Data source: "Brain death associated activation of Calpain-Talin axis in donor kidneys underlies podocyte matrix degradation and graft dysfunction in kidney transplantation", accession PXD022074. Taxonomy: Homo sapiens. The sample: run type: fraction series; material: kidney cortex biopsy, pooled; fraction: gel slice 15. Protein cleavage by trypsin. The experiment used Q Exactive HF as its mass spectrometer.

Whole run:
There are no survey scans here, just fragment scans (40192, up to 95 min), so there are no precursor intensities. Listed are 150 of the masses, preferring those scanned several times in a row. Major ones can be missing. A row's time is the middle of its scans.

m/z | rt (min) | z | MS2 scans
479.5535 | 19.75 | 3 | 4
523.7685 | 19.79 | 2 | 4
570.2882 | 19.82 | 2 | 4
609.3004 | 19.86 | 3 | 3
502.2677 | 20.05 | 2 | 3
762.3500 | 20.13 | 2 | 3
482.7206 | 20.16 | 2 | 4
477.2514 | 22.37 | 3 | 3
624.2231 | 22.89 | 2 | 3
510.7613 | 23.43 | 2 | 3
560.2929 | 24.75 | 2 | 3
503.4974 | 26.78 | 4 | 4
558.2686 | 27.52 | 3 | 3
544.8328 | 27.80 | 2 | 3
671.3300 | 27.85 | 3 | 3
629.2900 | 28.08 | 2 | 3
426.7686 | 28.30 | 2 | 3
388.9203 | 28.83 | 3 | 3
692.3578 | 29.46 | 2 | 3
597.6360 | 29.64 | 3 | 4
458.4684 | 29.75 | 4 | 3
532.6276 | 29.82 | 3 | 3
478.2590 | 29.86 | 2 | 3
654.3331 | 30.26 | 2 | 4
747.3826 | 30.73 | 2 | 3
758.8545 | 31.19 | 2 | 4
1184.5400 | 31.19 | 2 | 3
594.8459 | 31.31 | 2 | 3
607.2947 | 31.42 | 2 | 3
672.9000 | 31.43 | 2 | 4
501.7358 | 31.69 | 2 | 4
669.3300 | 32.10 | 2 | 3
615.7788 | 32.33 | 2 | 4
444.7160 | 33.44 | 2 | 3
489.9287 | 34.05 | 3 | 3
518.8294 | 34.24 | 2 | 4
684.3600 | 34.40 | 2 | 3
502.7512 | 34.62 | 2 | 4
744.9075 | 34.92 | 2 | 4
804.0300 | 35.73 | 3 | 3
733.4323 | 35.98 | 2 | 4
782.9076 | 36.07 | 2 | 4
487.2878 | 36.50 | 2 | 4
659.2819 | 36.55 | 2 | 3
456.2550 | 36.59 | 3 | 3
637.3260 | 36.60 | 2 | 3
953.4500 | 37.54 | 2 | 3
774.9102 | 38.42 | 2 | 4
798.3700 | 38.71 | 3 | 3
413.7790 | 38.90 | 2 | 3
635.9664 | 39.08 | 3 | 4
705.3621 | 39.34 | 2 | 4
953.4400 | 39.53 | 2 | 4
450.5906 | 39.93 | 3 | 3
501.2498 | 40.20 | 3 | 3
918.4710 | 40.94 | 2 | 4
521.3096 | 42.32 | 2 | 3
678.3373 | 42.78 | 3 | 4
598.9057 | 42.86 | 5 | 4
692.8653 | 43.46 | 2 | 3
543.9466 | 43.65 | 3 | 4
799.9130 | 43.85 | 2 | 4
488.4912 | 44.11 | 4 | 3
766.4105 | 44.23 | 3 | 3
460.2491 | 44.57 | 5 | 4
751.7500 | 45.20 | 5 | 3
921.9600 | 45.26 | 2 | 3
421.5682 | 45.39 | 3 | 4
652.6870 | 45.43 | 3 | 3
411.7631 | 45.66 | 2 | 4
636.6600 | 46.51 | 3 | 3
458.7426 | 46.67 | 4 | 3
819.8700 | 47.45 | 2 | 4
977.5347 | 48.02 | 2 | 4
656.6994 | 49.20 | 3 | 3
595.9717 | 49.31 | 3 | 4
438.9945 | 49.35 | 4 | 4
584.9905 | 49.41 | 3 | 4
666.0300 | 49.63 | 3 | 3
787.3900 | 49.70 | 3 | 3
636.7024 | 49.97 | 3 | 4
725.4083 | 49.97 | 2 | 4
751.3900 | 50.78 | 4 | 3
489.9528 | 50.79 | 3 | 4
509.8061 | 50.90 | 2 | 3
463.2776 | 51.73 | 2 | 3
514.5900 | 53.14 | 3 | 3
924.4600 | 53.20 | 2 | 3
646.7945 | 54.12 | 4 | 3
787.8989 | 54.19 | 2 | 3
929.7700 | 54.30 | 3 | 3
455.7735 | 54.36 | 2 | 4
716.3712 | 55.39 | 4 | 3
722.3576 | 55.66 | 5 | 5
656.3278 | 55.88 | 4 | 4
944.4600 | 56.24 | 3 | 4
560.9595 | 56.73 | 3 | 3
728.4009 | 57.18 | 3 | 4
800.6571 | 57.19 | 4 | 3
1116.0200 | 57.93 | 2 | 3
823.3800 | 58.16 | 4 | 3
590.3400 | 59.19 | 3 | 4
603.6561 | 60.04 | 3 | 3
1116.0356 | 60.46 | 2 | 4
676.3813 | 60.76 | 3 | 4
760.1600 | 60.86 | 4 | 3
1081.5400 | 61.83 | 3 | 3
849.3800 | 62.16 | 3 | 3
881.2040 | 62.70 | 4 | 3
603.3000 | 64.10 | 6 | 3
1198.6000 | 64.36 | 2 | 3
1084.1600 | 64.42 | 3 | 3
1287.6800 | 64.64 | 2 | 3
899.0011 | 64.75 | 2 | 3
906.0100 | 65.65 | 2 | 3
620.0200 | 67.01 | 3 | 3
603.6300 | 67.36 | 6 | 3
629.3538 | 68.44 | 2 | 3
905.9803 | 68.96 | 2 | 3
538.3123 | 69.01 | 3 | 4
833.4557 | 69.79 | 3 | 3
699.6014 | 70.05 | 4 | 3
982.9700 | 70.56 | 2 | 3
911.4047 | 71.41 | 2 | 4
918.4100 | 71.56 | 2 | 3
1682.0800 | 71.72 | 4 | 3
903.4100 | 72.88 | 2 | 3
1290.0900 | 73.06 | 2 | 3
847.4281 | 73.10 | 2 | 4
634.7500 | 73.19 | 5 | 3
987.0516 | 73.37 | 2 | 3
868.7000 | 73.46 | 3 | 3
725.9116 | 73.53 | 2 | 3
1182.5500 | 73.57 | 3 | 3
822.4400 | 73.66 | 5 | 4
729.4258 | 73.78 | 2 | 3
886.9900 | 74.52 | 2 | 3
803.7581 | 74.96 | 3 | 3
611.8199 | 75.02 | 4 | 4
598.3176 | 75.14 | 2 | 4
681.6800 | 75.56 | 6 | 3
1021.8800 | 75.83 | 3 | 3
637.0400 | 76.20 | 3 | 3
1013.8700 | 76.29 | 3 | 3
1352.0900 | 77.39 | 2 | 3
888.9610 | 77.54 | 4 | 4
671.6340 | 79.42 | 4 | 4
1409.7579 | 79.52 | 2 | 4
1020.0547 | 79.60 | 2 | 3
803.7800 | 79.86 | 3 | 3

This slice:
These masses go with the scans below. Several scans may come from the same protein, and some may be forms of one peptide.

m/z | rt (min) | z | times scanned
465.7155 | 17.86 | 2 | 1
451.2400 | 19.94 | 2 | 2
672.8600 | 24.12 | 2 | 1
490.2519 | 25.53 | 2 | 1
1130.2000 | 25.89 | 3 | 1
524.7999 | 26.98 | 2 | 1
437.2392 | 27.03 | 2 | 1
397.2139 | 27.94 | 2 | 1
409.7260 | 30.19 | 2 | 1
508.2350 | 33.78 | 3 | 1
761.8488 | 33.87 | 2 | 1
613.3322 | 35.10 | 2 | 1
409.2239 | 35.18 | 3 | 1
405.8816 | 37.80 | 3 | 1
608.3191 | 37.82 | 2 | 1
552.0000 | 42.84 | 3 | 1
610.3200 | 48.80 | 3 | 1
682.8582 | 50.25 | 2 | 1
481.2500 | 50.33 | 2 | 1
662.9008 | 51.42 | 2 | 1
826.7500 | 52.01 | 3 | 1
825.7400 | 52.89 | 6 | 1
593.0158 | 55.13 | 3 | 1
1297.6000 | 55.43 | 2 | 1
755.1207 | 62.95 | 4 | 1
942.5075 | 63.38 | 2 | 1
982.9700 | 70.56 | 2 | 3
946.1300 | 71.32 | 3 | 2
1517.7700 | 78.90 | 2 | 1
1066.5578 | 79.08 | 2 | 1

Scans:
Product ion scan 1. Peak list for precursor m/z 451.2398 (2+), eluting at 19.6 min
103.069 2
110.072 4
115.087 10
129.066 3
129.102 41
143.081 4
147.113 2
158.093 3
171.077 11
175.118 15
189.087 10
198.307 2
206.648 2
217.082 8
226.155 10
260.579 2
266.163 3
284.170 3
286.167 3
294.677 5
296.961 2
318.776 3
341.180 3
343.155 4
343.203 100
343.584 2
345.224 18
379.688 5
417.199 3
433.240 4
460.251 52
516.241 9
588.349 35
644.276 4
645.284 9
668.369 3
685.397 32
Assignments:
- y1 +R, 175.118
- y3 +VA, 345.224
- y4 +D, 460.251
- y5 +K, 588.349
- y5++, 294.677
- y6 +P, 685.397
- y6++, 343.203
- b2 +TD, 217.082
- y1-NH3, 158.093
- y5-NH3++, 286.167
- y6-NH3, 668.369
- a2, 189.087
- int(PK), 226.155
- int(DPK), 341.180
Sequence: TDPKDVAR (99%)

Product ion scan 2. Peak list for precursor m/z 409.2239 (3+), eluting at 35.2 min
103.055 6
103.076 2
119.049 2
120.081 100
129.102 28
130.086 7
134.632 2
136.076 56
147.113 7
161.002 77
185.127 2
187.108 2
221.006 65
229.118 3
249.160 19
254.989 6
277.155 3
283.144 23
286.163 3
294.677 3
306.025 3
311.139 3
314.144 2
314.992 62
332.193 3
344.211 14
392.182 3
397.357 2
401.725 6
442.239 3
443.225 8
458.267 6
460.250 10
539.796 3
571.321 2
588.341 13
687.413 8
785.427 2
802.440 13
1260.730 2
Assignments:
- y1 +K, 147.113
- y3 +NA, 332.193
- y4 +Q, 460.250
- y5 +K, 588.341
- y5++, 294.677
- y6 +V, 687.413
- y6++, 344.211
- y7 +D, 802.440
- y7++, 401.725
- y8++ +L, 458.267
- y9++ +Y, 539.796
- b2 +FY, 311.139
- y1-H2O, 129.102
- y1-NH3, 130.086
- y4-H2O, 442.239
- y4-NH3, 443.225
- y5-NH3, 571.321
- y5-NH3++, 286.163
- a2, 283.144
- int(LD), 229.118
- int(YL-CO), 249.160
- int(YL), 277.155
- int(QNA), 314.144
- int(YLD), 392.182
- immonium F, 120.081
- immonium Y, 136.076
Sequence: FYLDVKQNAK (99%)

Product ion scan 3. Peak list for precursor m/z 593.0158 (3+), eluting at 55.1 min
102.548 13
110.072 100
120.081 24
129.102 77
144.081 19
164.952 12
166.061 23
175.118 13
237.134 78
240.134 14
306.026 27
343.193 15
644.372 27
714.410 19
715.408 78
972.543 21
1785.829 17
Assignments:
- y1 +R, 175.118
- y6, 644.372
- y7 +A, 715.408
- y9 +EK, 972.543
- y13++, 714.410
- b2 +VH, 237.134
- immonium H, 110.072
Sequence: VHLTQLLEKAEVIAGR (90%)

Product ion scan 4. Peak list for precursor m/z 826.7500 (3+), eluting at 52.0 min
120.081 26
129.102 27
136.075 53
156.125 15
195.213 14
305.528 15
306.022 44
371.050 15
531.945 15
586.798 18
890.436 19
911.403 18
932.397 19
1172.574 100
Assignments:
- y9, 890.436
- y12 +PGQ, 1172.574
- y12++, 586.798
- b8, 932.397
- immonium F, 120.081
Sequence: RM(ox)PGQC(cam)SVLLFPGQGSQVVGMGR selected as M+1 (45%); alternatively RMP(ox)GQC(cam)SVLLFPGQGSQVVGMGR selected as M+1 (15%); alternatively none of these (40%)

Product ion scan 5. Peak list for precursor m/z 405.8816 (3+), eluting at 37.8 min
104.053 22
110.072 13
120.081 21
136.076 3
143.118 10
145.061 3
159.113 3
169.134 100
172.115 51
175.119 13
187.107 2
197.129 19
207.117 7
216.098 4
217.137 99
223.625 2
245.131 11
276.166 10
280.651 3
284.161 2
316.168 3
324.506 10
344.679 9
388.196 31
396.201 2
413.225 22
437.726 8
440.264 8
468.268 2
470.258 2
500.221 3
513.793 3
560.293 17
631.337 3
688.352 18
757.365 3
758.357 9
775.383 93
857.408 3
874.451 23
Assignments:
- y1 +R, 175.119
- y2 +T, 276.166
- y3 +H, 413.225
- y3++, 207.117
- y4 +F, 560.293
- y4++, 280.651
- y5++ +A, 316.168
- y6 +G, 688.352
- y6++, 344.679
- y7 +S, 775.383
- y7++, 388.196
- y8 +V, 874.451
- y8++, 437.726
- y9+++ +P, 324.506
- b2 +ML, 245.131
- y3-NH3, 396.201
- y7-NH3, 758.357
- a2, 217.137
- int(SG), 145.061
- int(VS-CO), 159.113
- int(PV-CO), 169.134
- int(VS), 187.107
- int(PV), 197.129
- int(SGA), 216.098
- int(PVS), 284.161
- immonium M, 104.053
- immonium H, 110.072
- immonium F, 120.081
Sequence: MLPVSGAFHTR (99%)

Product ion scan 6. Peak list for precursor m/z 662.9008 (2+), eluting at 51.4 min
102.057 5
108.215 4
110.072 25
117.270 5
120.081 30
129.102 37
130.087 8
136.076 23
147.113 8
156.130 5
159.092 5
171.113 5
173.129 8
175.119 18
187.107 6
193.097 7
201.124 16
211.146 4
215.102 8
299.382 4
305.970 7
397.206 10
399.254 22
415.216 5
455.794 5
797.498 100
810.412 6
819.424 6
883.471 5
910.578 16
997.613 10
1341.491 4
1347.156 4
Assignments:
- y1 +R, 175.119
- y7, 797.498
- y7++, 399.254
- y8 +L, 910.578
- y8++, 455.794
- y9 +S, 997.613
- b2 +VD, 215.102
- b4 +LS, 415.216
- b4-H2O, 397.206
- a2, 187.107
- int(IG), 171.113
- int(LS-CO), 173.129
- int(LS), 201.124
- int(LP), 211.146
Sequence: VDLSLPNIGIKR (90%)

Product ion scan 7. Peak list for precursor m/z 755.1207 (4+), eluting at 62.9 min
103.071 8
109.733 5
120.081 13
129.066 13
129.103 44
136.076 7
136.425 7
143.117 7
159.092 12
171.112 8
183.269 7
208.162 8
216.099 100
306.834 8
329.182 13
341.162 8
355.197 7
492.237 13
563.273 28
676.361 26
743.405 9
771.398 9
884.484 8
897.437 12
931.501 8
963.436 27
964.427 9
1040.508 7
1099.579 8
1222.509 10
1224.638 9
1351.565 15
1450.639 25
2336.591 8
Assignments:
- y3 +WMR, 492.237
- y4 +A, 563.273
- y5 +I, 676.361
- y8 +GDD, 963.436
- y11 +EC(cam)V, 1351.565
- y12 +V, 1450.639
- b2 +TN, 216.099
- b3 +L, 329.182
- b10, 1099.579
- b8-H2O, 897.437
- int(PGW), 341.162
- immonium W, 159.092
Sequence: TNLAMMRPALPGWKVEC(cam)VGDDIAWMR (90%)

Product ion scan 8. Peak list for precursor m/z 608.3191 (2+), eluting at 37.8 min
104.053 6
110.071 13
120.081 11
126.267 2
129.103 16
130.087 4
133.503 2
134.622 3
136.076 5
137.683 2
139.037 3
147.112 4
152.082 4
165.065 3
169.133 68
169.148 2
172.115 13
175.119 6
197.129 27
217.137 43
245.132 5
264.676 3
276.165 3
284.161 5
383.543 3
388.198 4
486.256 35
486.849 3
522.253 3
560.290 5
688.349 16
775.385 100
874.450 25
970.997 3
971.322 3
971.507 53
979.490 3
Same neutral mass as scan 5, at another charge and at about the same time. Recurring here: that scan's b2, y1, y2, y4, y6, y7, y7++ and y8.
Assignments:
- y1 +R, 175.119
- y2 +T, 276.165
- y4 +FH, 560.290
- y6 +GA, 688.349
- y7 +S, 775.385
- y7++, 388.198
- y8 +V, 874.450
- y9 +P, 971.507
- y9++, 486.256
- b2 +ML, 245.132
- a2, 217.137
- int(PV-CO), 169.133
- int(PV), 197.129
- int(PVS), 284.161
- immonium M, 104.053
- immonium H, 110.071
- immonium F, 120.081
Sequence: MLPVSGAFHTR (99%)

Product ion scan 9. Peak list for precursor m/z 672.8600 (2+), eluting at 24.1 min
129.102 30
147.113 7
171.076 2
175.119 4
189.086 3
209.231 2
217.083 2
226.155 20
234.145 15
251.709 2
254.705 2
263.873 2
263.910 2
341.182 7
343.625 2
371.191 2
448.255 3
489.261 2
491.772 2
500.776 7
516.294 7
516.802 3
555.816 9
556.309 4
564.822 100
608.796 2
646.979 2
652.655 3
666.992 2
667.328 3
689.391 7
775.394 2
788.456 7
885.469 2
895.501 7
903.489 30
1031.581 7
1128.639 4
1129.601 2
Relative to scan 1, this peptide measures about 443.24 Da heavier. Recurring here: scan 1's b2. Moved by the same mass, divided by the ion's charge: scan 1's y3 to 788.456 (y7 here), y4 to 903.489 (y8 here), y5 to 1031.581 (y9 here), y5++ to 516.294 (y9++ here), y6 to 1128.639 (y10 here).
Assignments:
- y1 +K, 147.113
- y2 +S, 234.145
- y6, 689.391
- y7 +V, 788.456
- y8 +D, 903.489
- y9 +K, 1031.581
- y9++, 516.294
- y10 +P, 1128.639
- y10++, 564.822
- b2 +TD, 217.083
- b9++, 491.772
- y1-H2O, 129.102
- y8-H2O, 885.469
- y10-H2O++, 555.816
- y10-NH3++, 556.309
- a2, 189.086
- int(PK), 226.155
- int(DPK), 341.182
Sequence: TDPKDVARVESK (99%)

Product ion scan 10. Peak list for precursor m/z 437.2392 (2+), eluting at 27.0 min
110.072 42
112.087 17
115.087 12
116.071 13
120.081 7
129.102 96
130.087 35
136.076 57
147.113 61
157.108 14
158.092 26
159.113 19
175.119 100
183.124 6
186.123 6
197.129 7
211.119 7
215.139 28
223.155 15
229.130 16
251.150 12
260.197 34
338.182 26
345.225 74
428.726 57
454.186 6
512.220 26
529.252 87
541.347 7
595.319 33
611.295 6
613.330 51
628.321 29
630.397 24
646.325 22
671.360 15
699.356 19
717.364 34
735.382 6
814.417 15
Assignments:
- y1 +R, 175.119
- y3 +VA, 345.225
- y5 +WD, 646.325
- y6 +A, 717.364
- b4, 529.252
- b5 +V, 628.321
- b6 +A, 699.356
- y1-H2O, 157.108
- y1-NH3, 158.092
- y2-NH3, 229.130
- b2-NH3, 211.119
- b4-NH3, 512.220
- b5-NH3, 611.295
- a6, 671.360
- p-NH3++, 428.726
- immonium R-NH3, 112.087
Sequence: RAWDVAR (99%)

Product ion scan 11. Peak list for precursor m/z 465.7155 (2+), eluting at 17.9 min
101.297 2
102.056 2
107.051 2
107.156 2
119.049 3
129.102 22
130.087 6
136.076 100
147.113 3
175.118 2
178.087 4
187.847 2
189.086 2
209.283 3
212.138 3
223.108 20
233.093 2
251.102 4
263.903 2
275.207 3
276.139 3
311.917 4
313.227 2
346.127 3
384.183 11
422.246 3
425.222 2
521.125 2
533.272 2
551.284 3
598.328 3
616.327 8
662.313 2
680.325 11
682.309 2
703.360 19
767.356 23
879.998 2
Assignments:
- y1 +K, 147.113
- y2 +K, 275.207
- y3 +M(ox), 422.246
- y4 +E, 551.284
- y5 +E, 680.325
- y6 +S, 767.356
- y6++, 384.183
- b2 +YS, 251.102
- y1-H2O, 129.102
- y1-NH3, 130.087
- y4-H2O, 533.272
- y5-CH4SO, 616.327
- y5-H2O, 662.313
- y6-CH4SO, 703.360
- b2-H2O, 233.093
- a2, 223.108
- int(M(ox)K), 276.139
- immonium E, 102.056
- immonium Y, 136.076
Sequence: YSEEM(ox)KK (99%)

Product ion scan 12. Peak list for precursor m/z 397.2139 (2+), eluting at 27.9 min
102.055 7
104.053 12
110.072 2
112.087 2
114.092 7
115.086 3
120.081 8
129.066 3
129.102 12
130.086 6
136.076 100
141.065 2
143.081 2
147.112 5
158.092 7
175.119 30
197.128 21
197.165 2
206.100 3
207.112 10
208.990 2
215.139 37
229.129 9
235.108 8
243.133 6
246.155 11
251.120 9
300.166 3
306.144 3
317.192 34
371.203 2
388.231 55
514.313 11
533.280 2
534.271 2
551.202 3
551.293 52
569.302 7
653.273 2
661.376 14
Assignments:
- y1 +R, 175.119
- y2 +A, 246.155
- y3 +A, 317.192
- y4 +A, 388.231
- y5 +Y, 551.293
- b2 +EL, 243.133
- y1-NH3, 158.092
- y2-NH3, 229.129
- y3-NH3, 300.166
- y4-NH3, 371.203
- y5-NH3, 534.271
- a1, 102.055
- a2, 215.139
- int(AA-CO), 115.086
- int(AA), 143.081
- int(YA-CO), 207.112
- int(YA), 235.108
- int(YAA), 306.144
- immonium R-NH3, 112.087
- immonium Y, 136.076
Sequence: ELYAAAR (99%)

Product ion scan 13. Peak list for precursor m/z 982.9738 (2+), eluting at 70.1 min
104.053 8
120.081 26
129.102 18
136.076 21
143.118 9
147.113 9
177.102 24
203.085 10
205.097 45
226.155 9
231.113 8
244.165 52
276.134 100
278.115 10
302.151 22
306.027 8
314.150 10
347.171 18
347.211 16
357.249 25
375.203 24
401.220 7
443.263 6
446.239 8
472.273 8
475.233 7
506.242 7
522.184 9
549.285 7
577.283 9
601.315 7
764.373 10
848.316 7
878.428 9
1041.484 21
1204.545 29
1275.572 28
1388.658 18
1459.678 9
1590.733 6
Assignments:
- y1 +K, 147.113
- y2 +P, 244.165
- y3 +L, 357.249
- y4 +D, 472.273
- y5 +E, 601.315
- y6 +Y, 764.373
- y7 +N, 878.428
- y8 +Y, 1041.484
- y9 +Y, 1204.545
- y10 +A, 1275.572
- y11 +L, 1388.658
- y13 +MA, 1590.733
- b2 +GF, 205.097
- b3 +A, 276.134
- b4 +V, 375.203
- b5 +M, 506.242
- b6 +A, 577.283
- y1-H2O, 129.102
- y2-H2O, 226.155
- a2, 177.102
- a6, 549.285
- int(MA), 203.085
- int(VM), 231.113
- int(YN), 278.115
- int(AVM), 302.151
- int(NYED), 522.184
- immonium M, 104.053
- immonium F, 120.081
- immonium Y, 136.076
Sequence: GFAVMALAYYNYEDLPK (99%)

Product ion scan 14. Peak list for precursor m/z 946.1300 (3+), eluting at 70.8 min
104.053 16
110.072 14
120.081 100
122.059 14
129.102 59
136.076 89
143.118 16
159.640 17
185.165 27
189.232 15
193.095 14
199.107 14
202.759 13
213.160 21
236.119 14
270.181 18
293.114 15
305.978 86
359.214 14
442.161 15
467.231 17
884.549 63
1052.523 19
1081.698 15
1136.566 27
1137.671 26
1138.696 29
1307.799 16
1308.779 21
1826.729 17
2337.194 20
Assignments: nothing assigned
Sequence: unassigned

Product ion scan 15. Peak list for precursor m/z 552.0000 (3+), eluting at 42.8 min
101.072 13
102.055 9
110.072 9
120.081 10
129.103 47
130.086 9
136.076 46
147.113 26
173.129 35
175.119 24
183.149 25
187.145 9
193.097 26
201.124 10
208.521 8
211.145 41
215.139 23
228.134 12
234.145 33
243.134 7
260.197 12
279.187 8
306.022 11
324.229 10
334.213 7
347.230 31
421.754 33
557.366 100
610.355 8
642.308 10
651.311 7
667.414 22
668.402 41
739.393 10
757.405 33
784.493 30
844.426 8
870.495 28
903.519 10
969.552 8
Assignments:
- y1 +K, 147.113
- y2 +S, 234.145
- y3 +I, 347.230
- y5 +PI, 557.366
- y5++, 279.187
- y7 +VQ, 784.493
- b2++ +KK, 129.103
- b6, 757.405
- b7 +I, 870.495
- b8 +V, 969.552
- y1-NH3, 130.086
- y6-H2O, 667.414
- y6-NH3, 668.402
- y6-H2O++, 334.213
- b5-H2O, 610.355
- b6-H2O, 739.393
- int(IS-CO), 173.129
- int(PI-CO), 183.149
- int(IS), 201.124
- int(PI), 211.145
- int(EL-CO), 215.139
- int(VQ), 228.134
- int(EL), 243.134
- int(PII), 324.229
- immonium Q, 101.072
- immonium E, 102.055
Sequence: KKELEEIVQPIISK (99%)

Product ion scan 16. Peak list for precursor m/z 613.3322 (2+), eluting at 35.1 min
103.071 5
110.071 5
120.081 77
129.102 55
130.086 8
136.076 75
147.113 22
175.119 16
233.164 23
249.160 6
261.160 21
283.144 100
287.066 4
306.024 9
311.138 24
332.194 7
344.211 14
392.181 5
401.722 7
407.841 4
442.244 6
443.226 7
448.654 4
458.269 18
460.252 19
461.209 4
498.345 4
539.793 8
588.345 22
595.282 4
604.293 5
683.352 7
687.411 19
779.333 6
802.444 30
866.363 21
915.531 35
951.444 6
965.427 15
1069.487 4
The same neutral mass as scan 2, in a different charge state and at about the same time. Recurring here: scan 2's y4, y5, y6, y6++, y7, y7++, y8++ and y9++.
Assignments:
- y1 +K, 147.113
- y3 +NA, 332.194
- y4 +Q, 460.252
- y5 +K, 588.345
- y6 +V, 687.411
- y6++, 344.211
- y7 +D, 802.444
- y7++, 401.722
- y8 +L, 915.531
- y8++, 458.269
- y9++ +Y, 539.793
- b2 +FY, 311.138
- y1-H2O, 129.102
- y1-NH3, 130.086
- y4-NH3, 443.226
- a2, 283.144
- int(YLD), 392.181
- immonium F, 120.081
- immonium Y, 136.076
Sequence: FYLDVKQNAK (99%)

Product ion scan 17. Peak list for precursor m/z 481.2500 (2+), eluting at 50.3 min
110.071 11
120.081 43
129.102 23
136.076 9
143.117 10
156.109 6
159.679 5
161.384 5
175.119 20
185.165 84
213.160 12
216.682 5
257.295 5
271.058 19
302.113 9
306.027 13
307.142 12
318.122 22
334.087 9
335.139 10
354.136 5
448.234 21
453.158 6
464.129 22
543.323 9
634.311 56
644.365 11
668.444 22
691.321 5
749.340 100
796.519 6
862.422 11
Assignments:
- y1 +R, 175.119
- y3 +IC(cam), 448.234
- y4 +W, 634.311
- y5 +D, 749.340
- y6 +L, 862.422
- b2 +VL, 213.160
- y2-NH3, 318.122
- a2, 185.165
- int(DW), 302.113
Sequence: VLDWIC(cam)R (99%)

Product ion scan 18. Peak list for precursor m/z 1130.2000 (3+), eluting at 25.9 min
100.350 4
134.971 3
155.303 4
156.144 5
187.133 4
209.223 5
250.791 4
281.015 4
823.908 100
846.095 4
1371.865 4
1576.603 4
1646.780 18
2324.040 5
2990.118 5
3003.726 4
Assignments:
- b14, 1646.780
- b14++, 823.908
Sequence: LLSERNQLKAC(cam)M(ox)GELLDNFSC(cam)LSQEVC(cam)R selected as M+2 (25%); alternatively LLSERNQLKAC(cam)M(ox)GELLDN(deam)FSC(cam)LSQEVC(cam)R selected as M+1 (20%); alternatively LLSERNQLKAC(cam)M(ox)GELLDNFSC(cam)LSQ(deam)EVC(cam)R selected as M+1 (5%); alternatively none of these (50%)

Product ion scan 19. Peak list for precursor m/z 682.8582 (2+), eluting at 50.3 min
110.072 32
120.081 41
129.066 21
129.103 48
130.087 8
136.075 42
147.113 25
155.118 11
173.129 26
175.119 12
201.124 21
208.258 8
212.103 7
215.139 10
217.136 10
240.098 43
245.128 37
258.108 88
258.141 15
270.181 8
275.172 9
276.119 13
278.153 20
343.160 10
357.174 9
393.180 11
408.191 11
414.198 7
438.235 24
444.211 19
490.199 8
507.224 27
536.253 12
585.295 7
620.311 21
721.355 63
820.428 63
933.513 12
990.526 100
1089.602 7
Assignments:
- y1 +K, 147.113
- y2 +M, 278.153
- y3 +D, 393.180
- y4 +N, 507.224
- y5 +L, 620.311
- y6 +T, 721.355
- y7 +V, 820.428
- y8 +L, 933.513
- y9 +G, 990.526
- y10 +V, 1089.602
- b3 +SST, 276.119
- y1-H2O, 129.103
- y1-NH3, 130.087
- y4-NH3, 490.199
- b3-H2O, 258.108
- b4-H2O, 357.174
- b5-H2O, 414.198
- int(TV-CO), 173.129
- int(TV), 201.124
- int(TL), 215.139
- int(VGL), 270.181
- int(LND), 343.160
- int(TLND), 444.211
Sequence: SSTVGLVTLNDMK (99%)

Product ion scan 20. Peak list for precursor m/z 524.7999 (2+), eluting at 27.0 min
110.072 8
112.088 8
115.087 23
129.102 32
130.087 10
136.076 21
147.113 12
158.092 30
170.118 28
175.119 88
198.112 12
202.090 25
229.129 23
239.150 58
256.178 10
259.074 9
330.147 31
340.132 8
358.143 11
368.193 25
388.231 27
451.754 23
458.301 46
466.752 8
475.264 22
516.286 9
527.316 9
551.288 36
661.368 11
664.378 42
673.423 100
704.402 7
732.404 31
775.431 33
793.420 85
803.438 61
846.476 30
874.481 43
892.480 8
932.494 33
Assignments:
- y1 +R, 175.119
- y4 +AAA, 388.231
- y6 +LY, 664.378
- y7 +E, 793.420
- y8++ +R, 475.264
- b2 +VR, 256.178
- b5 +ELY, 661.368
- b6 +A, 732.404
- b7 +A, 803.438
- b8 +A, 874.481
- y1-NH3, 158.092
- y2-NH3, 229.129
- y8-NH3, 932.494
- y8-NH3++, 466.752
- b2-NH3, 239.150
- b3-NH3, 368.193
- p-NH3++, 516.286
- immonium R-NH3, 112.088
- immonium Y, 136.076
Sequence: VRELYAAAR (99%)

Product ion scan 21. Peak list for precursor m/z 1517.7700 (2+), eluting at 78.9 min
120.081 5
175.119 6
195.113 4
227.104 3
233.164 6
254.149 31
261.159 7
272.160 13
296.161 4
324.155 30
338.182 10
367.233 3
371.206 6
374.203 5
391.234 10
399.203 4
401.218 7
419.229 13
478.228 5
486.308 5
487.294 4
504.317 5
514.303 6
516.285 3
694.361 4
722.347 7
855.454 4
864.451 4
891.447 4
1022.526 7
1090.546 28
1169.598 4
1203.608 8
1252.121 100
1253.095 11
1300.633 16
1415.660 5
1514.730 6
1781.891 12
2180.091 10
Assignments:
- y1 +R, 175.119
- y2 +Y, 338.182
- y8, 864.451
- y10 +GT, 1022.526
- y11 +F, 1169.598
- y12 +M, 1300.633
- y13 +D, 1415.660
- y14 +V, 1514.730
- y17 +PGI, 1781.891
- y17++, 891.447
- y21, 2180.091
- y21++, 1090.546
- y24++ +PPE, 1252.121
- b3 +GTL, 272.160
- b4 +F, 419.229
- b8, 855.454
- b3-H2O, 254.149
- b4-H2O, 401.218
- b5-H2O, 514.303
- a4, 391.234
- int(PP), 195.113
- int(PE), 227.104
- int(LF-CO), 233.164
- int(LF), 261.159
- int(PPE), 324.155
- int(PGIV), 367.233
- int(PGPF), 399.203
- int(PPEPG), 478.228
- immonium F, 120.081
Sequence: GTLFLPPEPGPFPGIVDMFGTGGGLLEYR (99%)

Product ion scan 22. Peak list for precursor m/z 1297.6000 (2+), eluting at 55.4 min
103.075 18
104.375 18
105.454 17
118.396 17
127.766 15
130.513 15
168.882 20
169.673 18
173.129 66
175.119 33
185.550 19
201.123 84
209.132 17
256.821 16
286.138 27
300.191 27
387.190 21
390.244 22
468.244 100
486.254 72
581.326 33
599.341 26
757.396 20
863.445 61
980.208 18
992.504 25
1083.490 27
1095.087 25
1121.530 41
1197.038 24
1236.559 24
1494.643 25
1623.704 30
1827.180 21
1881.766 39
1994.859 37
Assignments: nothing assigned
Sequence: not identified

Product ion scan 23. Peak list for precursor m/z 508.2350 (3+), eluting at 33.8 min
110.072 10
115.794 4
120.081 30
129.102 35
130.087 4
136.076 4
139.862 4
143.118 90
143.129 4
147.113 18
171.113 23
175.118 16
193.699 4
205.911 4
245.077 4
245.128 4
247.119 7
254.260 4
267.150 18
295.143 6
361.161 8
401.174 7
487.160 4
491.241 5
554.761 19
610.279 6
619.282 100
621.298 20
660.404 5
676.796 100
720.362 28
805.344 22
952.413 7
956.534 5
Assignments:
- y1 +R, 175.118
- y4 +MQG, 491.241
- y7 +PGC(cam), 805.344
- y8 +F, 952.413
- y9++ +R, 554.761
- y10++ +E, 619.282
- y11++ +D, 676.796
- b2 +AV, 171.113
- y10-H2O++, 610.279
- a2, 143.118
- int(DE), 245.077
- int(FP), 245.128
- immonium F, 120.081
Sequence: AVDERFPGC(cam)MQGR (99%)

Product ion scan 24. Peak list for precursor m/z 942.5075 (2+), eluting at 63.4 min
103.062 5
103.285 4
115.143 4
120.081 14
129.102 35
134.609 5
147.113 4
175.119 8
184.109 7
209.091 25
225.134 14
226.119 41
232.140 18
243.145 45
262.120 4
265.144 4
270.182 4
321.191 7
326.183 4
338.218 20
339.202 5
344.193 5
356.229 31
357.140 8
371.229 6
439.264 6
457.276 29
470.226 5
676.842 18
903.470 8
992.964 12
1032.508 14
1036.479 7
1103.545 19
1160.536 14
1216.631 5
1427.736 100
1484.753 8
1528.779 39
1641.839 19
Assignments:
- y1 +R, 175.119
- y7, 903.470
- y8 +E, 1032.508
- y9 +A, 1103.545
- y10 +L, 1216.631
- y12 +PN, 1427.736
- y13 +T, 1528.779
- y14 +I, 1641.839
- b2 +NK, 243.145
- b3 +I, 356.229
- b4 +T, 457.276
- b2-H2O, 225.134
- b2-NH3, 226.119
- b3-H2O, 338.218
- b3-NH3, 339.202
- b4-H2O, 439.264
- immonium F, 120.081
Sequence: NKITPNLAEFAFSLYR (99%)

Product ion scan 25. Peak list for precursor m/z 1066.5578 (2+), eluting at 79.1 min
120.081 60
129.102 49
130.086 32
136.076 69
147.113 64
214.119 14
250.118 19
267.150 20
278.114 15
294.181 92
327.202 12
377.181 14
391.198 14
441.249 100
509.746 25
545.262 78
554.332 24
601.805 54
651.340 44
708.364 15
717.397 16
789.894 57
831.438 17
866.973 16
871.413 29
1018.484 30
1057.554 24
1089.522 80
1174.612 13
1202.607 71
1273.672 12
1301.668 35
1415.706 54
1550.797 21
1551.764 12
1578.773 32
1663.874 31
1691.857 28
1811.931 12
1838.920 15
Assignments: nothing assigned
Sequence: not identified

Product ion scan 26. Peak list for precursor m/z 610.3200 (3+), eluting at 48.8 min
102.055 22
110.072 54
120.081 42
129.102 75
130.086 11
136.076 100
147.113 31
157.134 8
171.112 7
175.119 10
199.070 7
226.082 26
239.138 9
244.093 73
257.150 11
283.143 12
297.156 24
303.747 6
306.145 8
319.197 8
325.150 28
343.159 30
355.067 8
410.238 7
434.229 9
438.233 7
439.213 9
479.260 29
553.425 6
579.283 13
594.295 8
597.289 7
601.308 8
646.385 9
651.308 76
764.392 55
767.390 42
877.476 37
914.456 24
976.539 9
Assignments: nothing assigned
Sequence: no confident match

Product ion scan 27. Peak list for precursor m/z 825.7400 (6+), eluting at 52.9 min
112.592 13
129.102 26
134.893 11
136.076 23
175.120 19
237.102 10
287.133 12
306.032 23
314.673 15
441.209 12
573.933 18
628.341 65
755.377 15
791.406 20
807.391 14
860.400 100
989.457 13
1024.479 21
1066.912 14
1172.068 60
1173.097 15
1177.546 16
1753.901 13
Assignments: nothing assigned
Sequence: no confident match

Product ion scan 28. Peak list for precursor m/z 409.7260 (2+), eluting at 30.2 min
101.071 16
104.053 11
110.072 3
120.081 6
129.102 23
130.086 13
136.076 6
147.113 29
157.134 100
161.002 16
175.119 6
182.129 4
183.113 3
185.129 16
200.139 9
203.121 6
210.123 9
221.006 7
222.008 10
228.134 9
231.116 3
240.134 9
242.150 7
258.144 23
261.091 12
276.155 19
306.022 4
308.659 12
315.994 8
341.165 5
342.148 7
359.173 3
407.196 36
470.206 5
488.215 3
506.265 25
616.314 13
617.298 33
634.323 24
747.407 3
Assignments:
- y1 +K, 147.113
- y2 +E, 276.155
- y3 +M, 407.196
- y4 +V, 506.265
- y5 +Q, 634.323
- y6 +L, 747.407
- b2 +AL, 185.129
- y1-H2O, 129.102
- y1-NH3, 130.086
- y2-H2O, 258.144
- y5-H2O, 616.314
- y5-NH3, 617.298
- y5-H2O++, 308.659
- a2, 157.134
- int(QV-CO), 200.139
- int(VM-CO), 203.121
- int(QV), 228.134
- int(VM), 231.116
- int(LQ), 242.150
- int(ME), 261.091
- int(QVM), 359.173
- int(QVME), 488.215
- immonium Q, 101.071
- immonium M, 104.053
Sequence: ALQVMEK (99%)

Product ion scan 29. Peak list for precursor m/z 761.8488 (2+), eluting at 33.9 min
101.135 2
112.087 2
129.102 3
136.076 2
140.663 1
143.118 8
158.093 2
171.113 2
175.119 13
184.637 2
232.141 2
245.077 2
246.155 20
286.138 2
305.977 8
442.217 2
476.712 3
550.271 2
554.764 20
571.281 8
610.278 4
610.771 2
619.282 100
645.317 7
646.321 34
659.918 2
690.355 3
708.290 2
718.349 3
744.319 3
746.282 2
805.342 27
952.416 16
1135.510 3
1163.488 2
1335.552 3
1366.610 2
Same neutral mass as scan 23, at another charge and at about the same time. Recurring here: that scan's b2, y1, y7, y8, y9++ and y10++.
Assignments:
- y1 +R, 175.119
- y2 +G, 232.141
- y6, 708.290
- y7 +P, 805.342
- y8 +F, 952.416
- y8++, 476.712
- y9++ +R, 554.764
- y10++ +E, 619.282
- b2 +AV, 171.113
- b3 +D, 286.138
- b5 +ER, 571.281
- b6 +F, 718.349
- b10, 1163.488
- y1-NH3, 158.093
- y10-H2O++, 610.278
- y10-NH3++, 610.771
- y11-NH3, 1335.552
- a2, 143.118
- a6, 690.355
- int(DE), 245.077
- immonium R-NH3, 112.087
Sequence: AVDERFPGC(cam)MQGR (99%)

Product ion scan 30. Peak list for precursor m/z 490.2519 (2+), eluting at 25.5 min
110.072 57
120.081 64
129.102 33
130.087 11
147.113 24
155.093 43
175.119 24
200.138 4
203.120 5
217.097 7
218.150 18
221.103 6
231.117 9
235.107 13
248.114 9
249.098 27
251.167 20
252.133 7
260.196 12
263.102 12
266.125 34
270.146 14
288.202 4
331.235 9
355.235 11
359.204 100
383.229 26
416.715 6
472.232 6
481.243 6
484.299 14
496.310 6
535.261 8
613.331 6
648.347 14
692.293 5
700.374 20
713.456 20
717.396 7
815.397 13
Assignments:
- y1 +R, 175.119
- y2 +L, 288.202
- y4++ +GR, 251.167
- y6 +SE, 717.396
- y6++, 359.204
- y7++ +D, 416.715
- b2 +FD, 263.102
- b6, 692.293
- y4-NH3, 484.299
- y5-NH3, 613.331
- y6-NH3, 700.374
- y7-NH3, 815.397
- a2, 235.107
- p-H2O++, 481.243
- immonium F, 120.081
Sequence: FDSEGRLR (99%)

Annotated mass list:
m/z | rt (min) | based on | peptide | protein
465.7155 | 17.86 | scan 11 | YSEEM(ox)KK | PURA
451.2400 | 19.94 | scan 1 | TDPKDVAR | PCK2
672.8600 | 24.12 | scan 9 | TDPKDVARVESK | PCK2
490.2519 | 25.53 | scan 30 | FDSEGRLR | PCK2
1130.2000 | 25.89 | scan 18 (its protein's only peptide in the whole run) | LLSERNQLKAC(cam)M(ox)GELLDNFSC(cam)LSQEVC(cam)R selected as M+2 (only a guess) | BACH2, if the peptide is right (rests on one peptide)
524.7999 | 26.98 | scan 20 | VRELYAAAR | MCAT
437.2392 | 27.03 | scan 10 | RAWDVAR | MVK
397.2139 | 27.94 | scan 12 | ELYAAAR | MCAT
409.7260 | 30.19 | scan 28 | ALQVMEK | MRPS27
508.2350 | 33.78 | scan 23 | AVDERFPGC(cam)MQGR | PCK2
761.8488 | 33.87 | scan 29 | AVDERFPGC(cam)MQGR | PCK2
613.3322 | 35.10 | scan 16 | FYLDVKQNAK | PURA (or a close relative)
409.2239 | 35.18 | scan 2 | FYLDVKQNAK | PURA (or a close relative)
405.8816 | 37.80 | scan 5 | MLPVSGAFHTR | MCAT
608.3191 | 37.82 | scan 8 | MLPVSGAFHTR | MCAT
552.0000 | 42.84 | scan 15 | KKELEEIVQPIISK | HSPA5
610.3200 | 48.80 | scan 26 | unknown | -
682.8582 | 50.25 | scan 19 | SSTVGLVTLNDMK | FAM50A (or a close relative)
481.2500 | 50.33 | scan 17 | VLDWIC(cam)R | PCK2
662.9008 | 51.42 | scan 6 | VDLSLPNIGIKR | MVK
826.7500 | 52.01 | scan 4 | RM(ox)PGQC(cam)SVLLFPGQGSQVVGMGR selected as M+1 (only a guess) | MCAT, if the peptide is right
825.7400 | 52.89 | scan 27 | unknown | -
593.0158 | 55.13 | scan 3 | VHLTQLLEKAEVIAGR | PHYHIPL
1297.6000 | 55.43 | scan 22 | unknown | -
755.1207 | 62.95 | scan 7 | TNLAMMRPALPGWKVEC(cam)VGDDIAWMR | PCK2
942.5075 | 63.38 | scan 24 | NKITPNLAEFAFSLYR | SERPINA1
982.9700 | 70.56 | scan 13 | GFAVMALAYYNYEDLPK | ACOT2 (or a close relative)
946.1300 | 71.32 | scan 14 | unknown | -
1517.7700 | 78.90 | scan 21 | GTLFLPPEPGPFPGIVDMFGTGGGLLEYR | ACOT2 (or a close relative)
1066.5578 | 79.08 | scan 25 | unknown | -

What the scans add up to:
- Scans 1, 7, 9, 17, 23, 29 and 30: 6 peptides of Phosphoenolpyruvate carboxykinase [GTP], mitochondrial (PCK2, Q16822). These scans cover residues 97-108, 143-155, 309-342 and 554-560 of its 640 residues.
- Scans 2, 11 and 16: 2 peptides of Transcriptional activator protein Pur-alpha (PURA, Q00577). These scans cover residues 73-82 and 274-280 of its 322 residues. 1 of the peptides could also come from a close relative.
- Scans 5, 8, 12 and 20: 3 peptides of Malonyl-CoA-acyl carrier protein transacylase, mitochondrial (MCAT, Q8IVS2). These scans cover residues 87-95 and 262-272 of its 390 residues. Scan 4 may belong here too.
- Scans 6 and 10: 2 peptides of Mevalonate kinase (MVK, Q03426). These scans cover residues 49-66 of its 396 residues.
- Scans 13 and 21: 2 peptides of Acyl-coenzyme A thioesterase 2, mitochondrial (ACOT2, P49753). These scans cover residues 208-236 and 244-260 of its 483 residues. Each could also come from a close relative.